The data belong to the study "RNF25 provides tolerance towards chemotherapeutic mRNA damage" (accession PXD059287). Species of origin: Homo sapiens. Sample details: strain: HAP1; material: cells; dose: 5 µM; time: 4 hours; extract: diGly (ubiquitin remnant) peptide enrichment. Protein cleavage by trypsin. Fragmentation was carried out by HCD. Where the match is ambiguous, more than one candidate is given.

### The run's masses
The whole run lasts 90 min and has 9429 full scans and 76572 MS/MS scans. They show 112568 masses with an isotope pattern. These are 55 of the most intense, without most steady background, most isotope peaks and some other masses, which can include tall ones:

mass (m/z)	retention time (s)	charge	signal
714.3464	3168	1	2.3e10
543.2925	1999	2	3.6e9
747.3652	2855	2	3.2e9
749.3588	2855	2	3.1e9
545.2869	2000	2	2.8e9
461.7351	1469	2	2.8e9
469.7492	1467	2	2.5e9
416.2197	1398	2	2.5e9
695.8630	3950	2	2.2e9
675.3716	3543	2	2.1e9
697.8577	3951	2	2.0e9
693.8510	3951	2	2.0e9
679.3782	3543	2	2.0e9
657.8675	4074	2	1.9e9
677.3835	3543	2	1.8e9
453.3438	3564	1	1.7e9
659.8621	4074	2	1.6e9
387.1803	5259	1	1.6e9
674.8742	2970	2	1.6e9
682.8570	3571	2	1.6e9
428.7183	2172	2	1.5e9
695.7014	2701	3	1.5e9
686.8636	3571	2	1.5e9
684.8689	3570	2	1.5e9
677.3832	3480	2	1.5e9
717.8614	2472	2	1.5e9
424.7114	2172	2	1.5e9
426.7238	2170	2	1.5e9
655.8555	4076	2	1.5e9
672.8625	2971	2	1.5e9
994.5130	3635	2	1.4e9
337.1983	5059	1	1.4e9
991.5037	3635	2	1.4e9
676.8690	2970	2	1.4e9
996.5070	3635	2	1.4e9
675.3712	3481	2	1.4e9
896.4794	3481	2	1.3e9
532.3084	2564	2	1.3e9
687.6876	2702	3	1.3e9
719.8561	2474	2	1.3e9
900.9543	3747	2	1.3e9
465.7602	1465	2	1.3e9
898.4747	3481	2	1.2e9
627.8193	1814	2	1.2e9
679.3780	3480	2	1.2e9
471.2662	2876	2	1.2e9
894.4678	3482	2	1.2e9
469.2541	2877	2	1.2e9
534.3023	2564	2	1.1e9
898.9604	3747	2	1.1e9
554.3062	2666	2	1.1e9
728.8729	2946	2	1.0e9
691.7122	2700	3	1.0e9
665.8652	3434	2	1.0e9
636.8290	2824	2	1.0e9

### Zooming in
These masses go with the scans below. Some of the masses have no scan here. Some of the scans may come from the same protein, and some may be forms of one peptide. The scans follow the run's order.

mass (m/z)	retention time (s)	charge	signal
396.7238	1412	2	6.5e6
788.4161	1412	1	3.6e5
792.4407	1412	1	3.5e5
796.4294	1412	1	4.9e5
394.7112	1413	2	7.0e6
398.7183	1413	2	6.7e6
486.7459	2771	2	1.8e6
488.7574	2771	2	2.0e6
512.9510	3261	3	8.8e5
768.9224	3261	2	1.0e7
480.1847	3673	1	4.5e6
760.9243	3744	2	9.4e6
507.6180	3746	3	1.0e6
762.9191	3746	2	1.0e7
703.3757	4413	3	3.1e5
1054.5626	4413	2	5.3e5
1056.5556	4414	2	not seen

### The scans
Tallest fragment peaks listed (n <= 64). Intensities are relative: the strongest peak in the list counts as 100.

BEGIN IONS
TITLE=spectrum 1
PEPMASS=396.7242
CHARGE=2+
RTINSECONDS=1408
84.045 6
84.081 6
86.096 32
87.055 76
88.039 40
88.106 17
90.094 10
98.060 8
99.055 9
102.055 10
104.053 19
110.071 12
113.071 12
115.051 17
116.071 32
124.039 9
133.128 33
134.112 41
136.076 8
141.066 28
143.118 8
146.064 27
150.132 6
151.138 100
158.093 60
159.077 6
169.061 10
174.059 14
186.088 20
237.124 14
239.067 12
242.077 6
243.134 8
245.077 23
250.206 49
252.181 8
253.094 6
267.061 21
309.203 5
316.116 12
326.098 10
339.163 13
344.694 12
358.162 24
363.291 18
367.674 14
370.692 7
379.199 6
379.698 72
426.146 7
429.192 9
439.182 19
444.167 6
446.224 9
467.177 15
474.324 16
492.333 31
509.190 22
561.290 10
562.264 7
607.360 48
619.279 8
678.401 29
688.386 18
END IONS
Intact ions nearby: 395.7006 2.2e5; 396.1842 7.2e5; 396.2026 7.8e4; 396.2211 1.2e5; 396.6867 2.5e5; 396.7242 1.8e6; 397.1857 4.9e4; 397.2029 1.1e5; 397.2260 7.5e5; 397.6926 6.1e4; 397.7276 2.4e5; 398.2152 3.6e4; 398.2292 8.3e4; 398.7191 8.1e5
Ion assignments:
m/z 151.138: y1 +K[+4.0251]
m/z 250.206: y2 +V
m/z 363.291: y3 +L
m/z 492.333: y4 +E
m/z 607.360: y5 +D
m/z 678.401: y6 +A
m/z 186.088: b2 +NA
m/z 133.128: y1-H2O
m/z 134.112: y1-NH3
m/z 474.324: y4-H2O
m/z 169.061: b2-NH3
m/z 87.055: a1
m/z 158.093: a2
m/z 243.134: int EL
m/z 245.077: int DE
m/z 316.116: int ADE
m/z 358.162: int DEL
m/z 84.045: Imm-E-H2O
m/z 86.096: Imm-L/I
m/z 88.039: Imm-D
m/z 102.055: Imm-E
Candidate: NADELVK[+4.0251] - almost certain

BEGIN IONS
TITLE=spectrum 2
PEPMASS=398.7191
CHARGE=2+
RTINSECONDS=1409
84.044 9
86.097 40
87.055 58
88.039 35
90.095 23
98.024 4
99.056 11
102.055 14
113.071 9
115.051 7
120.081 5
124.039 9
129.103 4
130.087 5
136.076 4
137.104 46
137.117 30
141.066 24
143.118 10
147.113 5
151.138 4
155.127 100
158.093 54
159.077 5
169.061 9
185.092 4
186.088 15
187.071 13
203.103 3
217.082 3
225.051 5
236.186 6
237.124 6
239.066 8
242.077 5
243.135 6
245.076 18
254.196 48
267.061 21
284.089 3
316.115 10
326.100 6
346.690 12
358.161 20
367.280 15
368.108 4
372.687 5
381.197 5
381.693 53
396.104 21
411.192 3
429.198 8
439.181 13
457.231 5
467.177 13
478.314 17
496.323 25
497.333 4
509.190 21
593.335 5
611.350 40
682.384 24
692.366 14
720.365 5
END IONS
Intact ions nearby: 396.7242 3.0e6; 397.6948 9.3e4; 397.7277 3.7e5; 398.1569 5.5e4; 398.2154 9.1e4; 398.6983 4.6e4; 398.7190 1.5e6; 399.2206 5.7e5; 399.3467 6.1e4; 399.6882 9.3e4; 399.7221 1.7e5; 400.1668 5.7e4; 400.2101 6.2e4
Relative to scan 1, the neutral mass is about 3.99 Da heavier. Shared peaks include scan 1's b2. Moved by the same mass: that scan's y1 to 155.127, y2 to 254.196, y3 to 367.280, y4 to 496.323, y5 to 611.350.
Ion assignments:
m/z 155.127: y1 +K[+8.0142]
m/z 254.196: y2 +V
m/z 367.280: y3 +L
m/z 496.323: y4 +E
m/z 611.350: y5 +D
m/z 682.384: y6 +A
m/z 186.088: b2 +NA
m/z 137.117: y1-H2O
m/z 236.186: y2-H2O
m/z 478.314: y4-H2O
m/z 593.335: y5-H2O
m/z 169.061: b2-NH3
m/z 284.089: b3-NH3
m/z 87.055: a1
m/z 158.093: a2
m/z 159.077: int AD-CO
m/z 187.071: int AD
m/z 217.082: int DE-CO
m/z 243.135: int EL
m/z 245.076: int DE
m/z 316.115: int ADE
m/z 358.161: int DEL
m/z 429.198: int ADEL
m/z 457.231: int DELV
m/z 84.044: Imm-E-H2O
m/z 86.097: Imm-L/I
m/z 88.039: Imm-D
m/z 102.055: Imm-E
Candidate: NADELVK[+8.0142] - almost certain

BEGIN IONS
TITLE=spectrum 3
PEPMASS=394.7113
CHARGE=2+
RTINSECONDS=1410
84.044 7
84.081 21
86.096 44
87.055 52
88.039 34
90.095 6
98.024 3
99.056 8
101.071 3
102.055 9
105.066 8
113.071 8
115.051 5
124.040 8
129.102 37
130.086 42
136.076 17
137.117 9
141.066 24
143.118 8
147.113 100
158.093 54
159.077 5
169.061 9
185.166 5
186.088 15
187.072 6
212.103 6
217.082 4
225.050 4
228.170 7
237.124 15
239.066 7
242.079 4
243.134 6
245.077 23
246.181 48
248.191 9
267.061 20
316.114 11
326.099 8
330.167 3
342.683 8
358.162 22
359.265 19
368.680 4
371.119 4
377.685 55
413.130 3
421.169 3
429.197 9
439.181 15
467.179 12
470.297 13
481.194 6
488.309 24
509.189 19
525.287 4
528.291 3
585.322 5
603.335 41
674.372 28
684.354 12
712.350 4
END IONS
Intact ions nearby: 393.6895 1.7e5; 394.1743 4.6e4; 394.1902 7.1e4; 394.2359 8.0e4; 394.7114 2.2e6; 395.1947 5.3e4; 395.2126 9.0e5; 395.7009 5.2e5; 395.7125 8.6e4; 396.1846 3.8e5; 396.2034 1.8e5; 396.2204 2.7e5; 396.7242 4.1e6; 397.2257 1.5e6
Against scan 1, the neutral mass is about 4.03 Da lighter. Shared peaks include that scan's b2. Moved by the same mass: that scan's y1 to 147.113, y2 to 246.181, y3 to 359.265, y4 to 488.309, y5 to 603.335.
Ion assignments:
m/z 147.113: y1 +K
m/z 246.181: y2 +V
m/z 359.265: y3 +L
m/z 488.309: y4 +E
m/z 603.335: y5 +D
m/z 674.372: y6 +A
m/z 186.088: b2 +NA
m/z 129.102: y1-H2O
m/z 130.086: y1-NH3
m/z 228.170: y2-H2O
m/z 470.297: y4-H2O
m/z 585.322: y5-H2O
m/z 169.061: b2-NH3
m/z 413.130: b4-NH3
m/z 87.055: a1
m/z 158.093: a2
m/z 159.077: int AD-CO
m/z 187.072: int AD
m/z 217.082: int DE-CO
m/z 243.134: int EL
m/z 245.077: int DE
m/z 316.114: int ADE
m/z 358.162: int DEL
m/z 429.197: int ADEL
m/z 84.044: Imm-E-H2O
m/z 84.081: Imm-K-NH3
m/z 86.096: Imm-L/I
m/z 88.039: Imm-D
m/z 102.055: Imm-E
Candidate: NADELVK - almost certain

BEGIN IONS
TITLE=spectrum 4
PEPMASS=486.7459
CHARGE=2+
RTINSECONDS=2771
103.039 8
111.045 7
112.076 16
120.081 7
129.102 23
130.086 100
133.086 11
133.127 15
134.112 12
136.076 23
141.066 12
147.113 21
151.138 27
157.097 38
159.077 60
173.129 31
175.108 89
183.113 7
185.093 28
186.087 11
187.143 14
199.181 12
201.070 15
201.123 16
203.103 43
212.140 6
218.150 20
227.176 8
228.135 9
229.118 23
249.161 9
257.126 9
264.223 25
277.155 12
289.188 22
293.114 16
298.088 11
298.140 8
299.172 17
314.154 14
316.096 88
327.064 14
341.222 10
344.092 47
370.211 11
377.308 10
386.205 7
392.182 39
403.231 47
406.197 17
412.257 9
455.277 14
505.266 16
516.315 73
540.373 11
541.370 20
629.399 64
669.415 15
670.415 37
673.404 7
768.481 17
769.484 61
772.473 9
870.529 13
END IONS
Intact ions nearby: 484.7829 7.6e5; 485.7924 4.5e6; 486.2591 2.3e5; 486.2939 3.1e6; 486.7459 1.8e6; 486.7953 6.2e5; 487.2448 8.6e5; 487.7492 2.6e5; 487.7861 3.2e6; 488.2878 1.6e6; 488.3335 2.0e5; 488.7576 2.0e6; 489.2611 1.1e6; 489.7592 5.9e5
Ion assignments:
m/z 147.113: y1 +K
m/z 218.150: y2 +A
m/z 289.188: y3 +A
m/z 403.231: y4 +N
m/z 516.315: y5 +I
m/z 629.399: y6 +L
m/z 344.092: b2 +DC[+125.0477]
m/z 129.102: y1-H2O
m/z 130.086: y1-NH3
m/z 201.123: y2-NH3
m/z 386.205: y4-NH3
m/z 316.096: a2
m/z 257.126: int NAA
m/z 299.172: int INA
m/z 341.222: int LIN
m/z 370.211: int INAA
m/z 412.257: int LINA
Candidate: DC[+125.0477]LINAAK - highly likely

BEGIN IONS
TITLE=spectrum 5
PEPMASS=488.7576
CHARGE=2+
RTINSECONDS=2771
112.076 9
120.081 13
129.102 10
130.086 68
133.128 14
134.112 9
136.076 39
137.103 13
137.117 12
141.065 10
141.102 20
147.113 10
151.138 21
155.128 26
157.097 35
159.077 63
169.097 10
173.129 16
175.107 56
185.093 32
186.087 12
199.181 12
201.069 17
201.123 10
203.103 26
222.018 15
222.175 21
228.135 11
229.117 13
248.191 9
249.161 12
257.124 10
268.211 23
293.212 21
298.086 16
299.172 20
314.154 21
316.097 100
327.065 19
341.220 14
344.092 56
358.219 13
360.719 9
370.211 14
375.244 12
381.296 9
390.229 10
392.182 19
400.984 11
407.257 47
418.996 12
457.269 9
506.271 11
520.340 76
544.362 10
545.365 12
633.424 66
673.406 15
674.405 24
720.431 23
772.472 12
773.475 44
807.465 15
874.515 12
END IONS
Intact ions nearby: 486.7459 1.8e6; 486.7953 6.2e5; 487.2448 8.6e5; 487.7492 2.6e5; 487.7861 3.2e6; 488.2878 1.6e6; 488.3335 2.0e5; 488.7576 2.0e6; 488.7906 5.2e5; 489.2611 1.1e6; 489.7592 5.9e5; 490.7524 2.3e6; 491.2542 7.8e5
Compared with scan 4, the neutral mass is about 4.02 Da heavier. Recurring here: scan 4's b2. Shifted by that mass: scan 4's y1 to 151.138, y2 to 222.175, y3 to 293.212, y4 to 407.257, y5 to 520.340.
Ion assignments:
m/z 151.138: y1 +K[+4.0251]
m/z 222.175: y2 +A
m/z 293.212: y3 +A
m/z 407.257: y4 +N
m/z 520.340: y5 +I
m/z 633.424: y6 +L
m/z 344.092: b2 +DC[+125.0477]
m/z 133.128: y1-H2O
m/z 134.112: y1-NH3
m/z 390.229: y4-NH3
m/z 316.097: a2
m/z 257.124: int NAA
m/z 299.172: int INA
m/z 341.220: int LIN
m/z 370.211: int INAA
Candidate: DC[+125.0477]LINAAK[+4.0251] - highly likely

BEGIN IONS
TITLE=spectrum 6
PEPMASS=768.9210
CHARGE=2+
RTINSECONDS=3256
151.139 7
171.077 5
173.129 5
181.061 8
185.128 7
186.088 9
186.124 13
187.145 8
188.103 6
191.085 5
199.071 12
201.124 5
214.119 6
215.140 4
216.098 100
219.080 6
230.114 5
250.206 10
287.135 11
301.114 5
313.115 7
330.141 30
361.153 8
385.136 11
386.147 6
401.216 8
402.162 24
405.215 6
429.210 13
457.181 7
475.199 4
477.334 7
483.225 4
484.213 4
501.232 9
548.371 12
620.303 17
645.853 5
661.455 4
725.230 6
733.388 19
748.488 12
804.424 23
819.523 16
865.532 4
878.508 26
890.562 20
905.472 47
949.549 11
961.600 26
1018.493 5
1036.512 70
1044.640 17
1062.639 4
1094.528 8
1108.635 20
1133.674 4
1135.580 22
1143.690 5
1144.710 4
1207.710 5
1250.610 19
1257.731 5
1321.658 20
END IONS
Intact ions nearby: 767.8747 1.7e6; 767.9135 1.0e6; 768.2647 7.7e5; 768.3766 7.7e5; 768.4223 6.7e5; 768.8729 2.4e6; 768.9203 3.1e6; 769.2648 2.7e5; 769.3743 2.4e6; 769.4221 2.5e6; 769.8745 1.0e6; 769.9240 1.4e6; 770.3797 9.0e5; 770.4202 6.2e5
Ion assignments:
m/z 151.139: y1 +K[+4.0251]
m/z 250.206: y2 +V
m/z 477.334: y4 +NI
m/z 548.371: y5 +A
m/z 661.455: y6 +I
m/z 748.488: y7 +S
m/z 819.523: y8 +A
m/z 890.562: y9 +A
m/z 961.600: y10 +A
m/z 1108.635: y11 +M[+15.9949]
m/z 1207.710: y12 +V
m/z 216.098: b2 +SQ
m/z 330.141: b3 +N
m/z 429.210: b4 +V
m/z 1044.640: y11-CH4SO
m/z 199.071: b2-NH3
m/z 313.115: b3-NH3
m/z 188.103: a2
m/z 401.216: a4
m/z 214.119: int AAA
m/z 230.114: int AAS
m/z 361.153: int NVM[+15.9949]
Candidate: SQNVM[+15.9949]AAASIANIVK[+4.0251] - almost certain

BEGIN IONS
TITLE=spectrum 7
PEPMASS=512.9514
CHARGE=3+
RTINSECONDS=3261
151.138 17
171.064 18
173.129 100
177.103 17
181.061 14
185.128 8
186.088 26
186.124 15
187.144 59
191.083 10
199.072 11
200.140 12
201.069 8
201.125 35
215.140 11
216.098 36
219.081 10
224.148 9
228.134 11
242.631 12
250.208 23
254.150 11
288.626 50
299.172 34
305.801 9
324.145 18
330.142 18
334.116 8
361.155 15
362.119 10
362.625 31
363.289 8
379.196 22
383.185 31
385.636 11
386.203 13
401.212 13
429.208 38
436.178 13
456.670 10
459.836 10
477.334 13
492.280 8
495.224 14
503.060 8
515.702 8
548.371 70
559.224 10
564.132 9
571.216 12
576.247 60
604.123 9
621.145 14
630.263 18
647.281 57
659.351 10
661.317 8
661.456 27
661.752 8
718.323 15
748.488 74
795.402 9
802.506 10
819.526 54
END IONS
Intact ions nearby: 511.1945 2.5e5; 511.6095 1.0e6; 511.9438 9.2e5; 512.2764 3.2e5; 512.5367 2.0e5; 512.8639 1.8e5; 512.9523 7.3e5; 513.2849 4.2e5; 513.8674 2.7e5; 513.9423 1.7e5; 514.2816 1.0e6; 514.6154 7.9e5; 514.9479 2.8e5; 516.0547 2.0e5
The same neutral mass as scan 6, at another charge and at about the same time. Shared peaks include that scan's b4, y1, y2, y4, y5, y6, y7 and y8.
Ion assignments:
m/z 151.138: y1 +K[+4.0251]
m/z 250.208: y2 +V
m/z 363.289: y3 +I
m/z 477.334: y4 +N
m/z 548.371: y5 +A
m/z 661.456: y6 +I
m/z 748.488: y7 +S
m/z 819.526: y8 +A
m/z 216.098: b2 +SQ
m/z 330.142: b3 +N
m/z 429.208: b4 +V
m/z 576.247: b5 +M[+15.9949]
m/z 647.281: b6 +A
m/z 718.323: b7 +A
m/z 802.506: y8-NH3
m/z 199.072: b2-NH3
m/z 559.224: b5-NH3
m/z 630.263: b6-NH3
m/z 401.212: a4
m/z 173.129: int SI-CO
m/z 185.128: int IA
m/z 186.088: int AN
m/z 200.140: int NI-CO
m/z 201.125: int SI
m/z 219.081: int M[+15.9949]A
m/z 228.134: int NI
m/z 299.172: int IAN
m/z 361.155: int NVM[+15.9949]
m/z 386.203: int SIAN
Candidate: SQNVM[+15.9949]AAASIANIVK[+4.0251] - almost certain

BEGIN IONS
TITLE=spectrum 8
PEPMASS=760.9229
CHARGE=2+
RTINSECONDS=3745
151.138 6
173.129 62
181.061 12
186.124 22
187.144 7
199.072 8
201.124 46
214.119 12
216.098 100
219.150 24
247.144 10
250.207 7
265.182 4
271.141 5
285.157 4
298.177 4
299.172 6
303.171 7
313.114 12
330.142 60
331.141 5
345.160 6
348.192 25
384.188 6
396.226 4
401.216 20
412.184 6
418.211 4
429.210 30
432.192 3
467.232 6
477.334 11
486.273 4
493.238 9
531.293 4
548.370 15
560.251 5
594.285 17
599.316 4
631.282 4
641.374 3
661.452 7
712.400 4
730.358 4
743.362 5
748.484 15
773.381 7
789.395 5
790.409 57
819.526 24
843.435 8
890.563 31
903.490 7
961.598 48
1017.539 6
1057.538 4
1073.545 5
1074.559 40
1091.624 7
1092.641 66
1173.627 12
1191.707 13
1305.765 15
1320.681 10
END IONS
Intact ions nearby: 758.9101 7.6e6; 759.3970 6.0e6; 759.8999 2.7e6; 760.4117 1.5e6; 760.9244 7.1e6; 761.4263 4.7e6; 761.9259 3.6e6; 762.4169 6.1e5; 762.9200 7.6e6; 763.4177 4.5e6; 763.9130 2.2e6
Relative to scan 6, this peptide measures about 16.00 Da lighter. The peaks in common include that scan's y2, y4, y5, y6, y7, y8, y9 and y10. Shifted by that mass: that scan's y11 to 1092.641, y12 to 1191.707.
Ion assignments:
m/z 151.138: y1 +K[+4.0251]
m/z 250.207: y2 +V
m/z 477.334: y4 +NI
m/z 548.370: y5 +A
m/z 661.452: y6 +I
m/z 748.484: y7 +S
m/z 819.526: y8 +A
m/z 890.563: y9 +A
m/z 961.598: y10 +A
m/z 1092.641: y11 +M
m/z 1191.707: y12 +V
m/z 216.098: b2 +SQ
m/z 330.142: b3 +N
m/z 429.210: b4 +V
m/z 560.251: b5 +M
m/z 631.282: b6 +A
m/z 199.072: b2-NH3
m/z 313.114: b3-NH3
m/z 412.184: b4-NH3
m/z 401.216: a4
m/z 173.129: int SI-CO
m/z 186.124: int NV-CO
m/z 201.124: int SI
m/z 214.119: int NV
m/z 299.172: int IAN
m/z 345.160: int NVM
Candidate: SQNVMAAASIANIVK[+4.0251] - almost certain

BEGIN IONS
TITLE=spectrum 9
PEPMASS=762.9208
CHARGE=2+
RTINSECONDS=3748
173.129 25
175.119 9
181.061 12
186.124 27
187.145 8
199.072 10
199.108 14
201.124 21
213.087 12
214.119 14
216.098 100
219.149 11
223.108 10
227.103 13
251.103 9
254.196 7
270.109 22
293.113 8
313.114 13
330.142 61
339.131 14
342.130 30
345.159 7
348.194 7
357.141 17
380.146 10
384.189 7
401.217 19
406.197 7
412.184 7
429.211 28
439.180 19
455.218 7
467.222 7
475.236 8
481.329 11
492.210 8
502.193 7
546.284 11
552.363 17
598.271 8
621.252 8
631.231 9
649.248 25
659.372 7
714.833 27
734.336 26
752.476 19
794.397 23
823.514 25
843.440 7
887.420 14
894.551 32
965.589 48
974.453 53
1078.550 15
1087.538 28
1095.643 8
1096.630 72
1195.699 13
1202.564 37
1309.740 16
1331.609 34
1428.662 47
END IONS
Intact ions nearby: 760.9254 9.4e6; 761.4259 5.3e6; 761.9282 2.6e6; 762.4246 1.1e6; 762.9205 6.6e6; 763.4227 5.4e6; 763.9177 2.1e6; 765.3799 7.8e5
Against scan 8, the neutral mass is about 4.00 Da heavier. The peaks in common include scan 8's b2, b3 and b4. Shifted by that mass: scan 8's y2 to 254.196, y5 to 552.363, y7 to 752.476, y8 to 823.514, y9 to 894.551.
Ion assignments:
m/z 254.196: y2 +VK[+8.0142]
m/z 552.363: y5 +ANI
m/z 752.476: y7 +SI
m/z 823.514: y8 +A
m/z 894.551: y9 +A
m/z 965.589: y10 +A
m/z 1096.630: y11 +M
m/z 1195.699: y12 +V
m/z 1309.740: y13 +N
m/z 216.098: b2 +SQ
m/z 330.142: b3 +N
m/z 429.211: b4 +V
m/z 199.072: b2-NH3
m/z 313.114: b3-NH3
m/z 412.184: b4-NH3
m/z 401.217: a4
m/z 214.119: int AAA
m/z 345.159: int NVM
Candidate: SQNVMAAASIANIVK[+8.0142] - almost certain

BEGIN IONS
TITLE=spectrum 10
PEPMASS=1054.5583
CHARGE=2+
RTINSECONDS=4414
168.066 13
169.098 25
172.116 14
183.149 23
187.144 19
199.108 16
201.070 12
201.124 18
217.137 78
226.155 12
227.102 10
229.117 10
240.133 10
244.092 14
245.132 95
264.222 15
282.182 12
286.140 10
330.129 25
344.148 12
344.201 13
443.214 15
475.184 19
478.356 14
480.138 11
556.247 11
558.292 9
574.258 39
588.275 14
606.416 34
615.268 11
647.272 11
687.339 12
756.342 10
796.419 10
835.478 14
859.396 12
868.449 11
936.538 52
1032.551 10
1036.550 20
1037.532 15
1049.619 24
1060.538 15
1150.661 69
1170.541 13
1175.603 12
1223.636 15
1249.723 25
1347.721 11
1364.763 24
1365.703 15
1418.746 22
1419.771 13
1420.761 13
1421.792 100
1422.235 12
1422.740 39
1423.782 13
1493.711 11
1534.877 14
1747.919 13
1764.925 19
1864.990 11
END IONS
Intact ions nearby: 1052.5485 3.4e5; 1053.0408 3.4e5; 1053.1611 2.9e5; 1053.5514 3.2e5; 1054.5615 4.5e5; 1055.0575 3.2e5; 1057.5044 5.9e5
Ion assignments:
m/z 264.222: y2 +LK[+4.0251]
m/z 478.356: y4 +TI
m/z 606.416: y6 +GA
m/z 835.478: y8 +ND
m/z 936.538: y9 +T
m/z 1049.619: y10 +I
m/z 1150.661: y11 +T
m/z 1249.723: y12 +V
m/z 1364.763: y13 +D
m/z 1421.792: y14 +G
m/z 1534.877: y15 +I
m/z 1764.925: y17 +DD
m/z 245.132: b2 +ML
m/z 344.201: b3 +V
m/z 574.258: b5 +DD
m/z 687.339: b6 +I
m/z 859.396: b8 +GD
m/z 1347.721: y13-NH3
m/z 1747.919: y17-NH3
m/z 556.247: b5-H2O
m/z 217.137: a2
m/z 201.124: int VT
m/z 229.117: int DI
m/z 244.092: int DGA
m/z 286.140: int DIG
m/z 330.129: int VDD
m/z 344.148: int DDI
m/z 443.214: int LVDD
Candidate: MLVDDIGDVTITNDGATILK[+4.0251] - almost certain

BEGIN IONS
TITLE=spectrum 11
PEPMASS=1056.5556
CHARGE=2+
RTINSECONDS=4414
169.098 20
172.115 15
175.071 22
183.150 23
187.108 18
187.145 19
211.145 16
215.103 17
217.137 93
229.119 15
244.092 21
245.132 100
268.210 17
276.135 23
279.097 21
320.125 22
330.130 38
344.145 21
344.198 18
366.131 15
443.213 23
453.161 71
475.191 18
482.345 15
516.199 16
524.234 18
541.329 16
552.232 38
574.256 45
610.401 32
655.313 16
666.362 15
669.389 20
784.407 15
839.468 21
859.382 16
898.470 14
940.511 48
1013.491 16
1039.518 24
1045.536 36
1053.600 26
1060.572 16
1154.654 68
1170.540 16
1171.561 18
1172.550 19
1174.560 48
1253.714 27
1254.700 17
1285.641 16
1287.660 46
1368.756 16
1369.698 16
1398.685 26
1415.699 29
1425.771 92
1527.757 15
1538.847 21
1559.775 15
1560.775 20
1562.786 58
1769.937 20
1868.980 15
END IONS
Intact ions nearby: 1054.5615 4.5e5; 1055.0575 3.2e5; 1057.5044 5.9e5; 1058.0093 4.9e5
Against scan 10, this peptide measures about 3.99 Da heavier. Recurring here: that scan's b2, b3, b5 and b8. Shifted by that mass: that scan's y2 to 268.210, y4 to 482.345, y6 to 610.401, y8 to 839.468, y9 to 940.511.
Ion assignments:
m/z 268.210: y2 +LK[+8.0142]
m/z 482.345: y4 +TI
m/z 610.401: y6 +GA
m/z 839.468: y8 +ND
m/z 940.511: y9 +T
m/z 1053.600: y10 +I
m/z 1154.654: y11 +T
m/z 1253.714: y12 +V
m/z 1368.756: y13 +D
m/z 1425.771: y14 +G
m/z 1538.847: y15 +I
m/z 245.132: b2 +ML
m/z 344.198: b3 +V
m/z 574.256: b5 +DD
m/z 859.382: b8 +IGD
m/z 217.137: a2
m/z 244.092: int DGA
m/z 330.130: int VDD
m/z 344.145: int DDI
m/z 443.213: int LVDD
Candidate: MLVDDIGDVTITNDGATILK[+8.0142] - almost certain

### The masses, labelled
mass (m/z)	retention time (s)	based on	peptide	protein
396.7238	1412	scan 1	NADELVK[+4.0251]	TCP1
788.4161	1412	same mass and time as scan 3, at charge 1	NADELVK	TCP1
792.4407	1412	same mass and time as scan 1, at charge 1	NADELVK[+4.0251]	TCP1
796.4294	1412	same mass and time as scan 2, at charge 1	NADELVK[+8.0142]	TCP1
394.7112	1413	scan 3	NADELVK	TCP1
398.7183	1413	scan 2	NADELVK[+8.0142]	TCP1
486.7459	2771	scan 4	DC[+125.0477]LINAAK	TCP1
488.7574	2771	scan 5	DC[+125.0477]LINAAK[+4.0251]	TCP1
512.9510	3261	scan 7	SQNVM[+15.9949]AAASIANIVK[+4.0251]	TCP1
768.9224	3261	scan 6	SQNVM[+15.9949]AAASIANIVK[+4.0251]	TCP1
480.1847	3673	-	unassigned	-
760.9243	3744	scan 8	SQNVMAAASIANIVK[+4.0251]	TCP1
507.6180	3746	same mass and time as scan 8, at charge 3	SQNVMAAASIANIVK[+4.0251]	TCP1
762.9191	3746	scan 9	SQNVMAAASIANIVK[+8.0142]	TCP1
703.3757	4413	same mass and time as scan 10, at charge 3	MLVDDIGDVTITNDGATILK[+4.0251]	TCP1
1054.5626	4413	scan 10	MLVDDIGDVTITNDGATILK[+4.0251]	TCP1
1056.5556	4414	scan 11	MLVDDIGDVTITNDGATILK[+8.0142]	TCP1

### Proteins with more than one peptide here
- Scans 1, 2, 3, 4, 5, 6, 7, 8, 9, 10 and 11: 4 peptides of T-complex protein 1 subunit alpha (TCP1, P17987). These scans cover residues 19-33, 44-63, 103-109 and 146-153 of its 556 residues.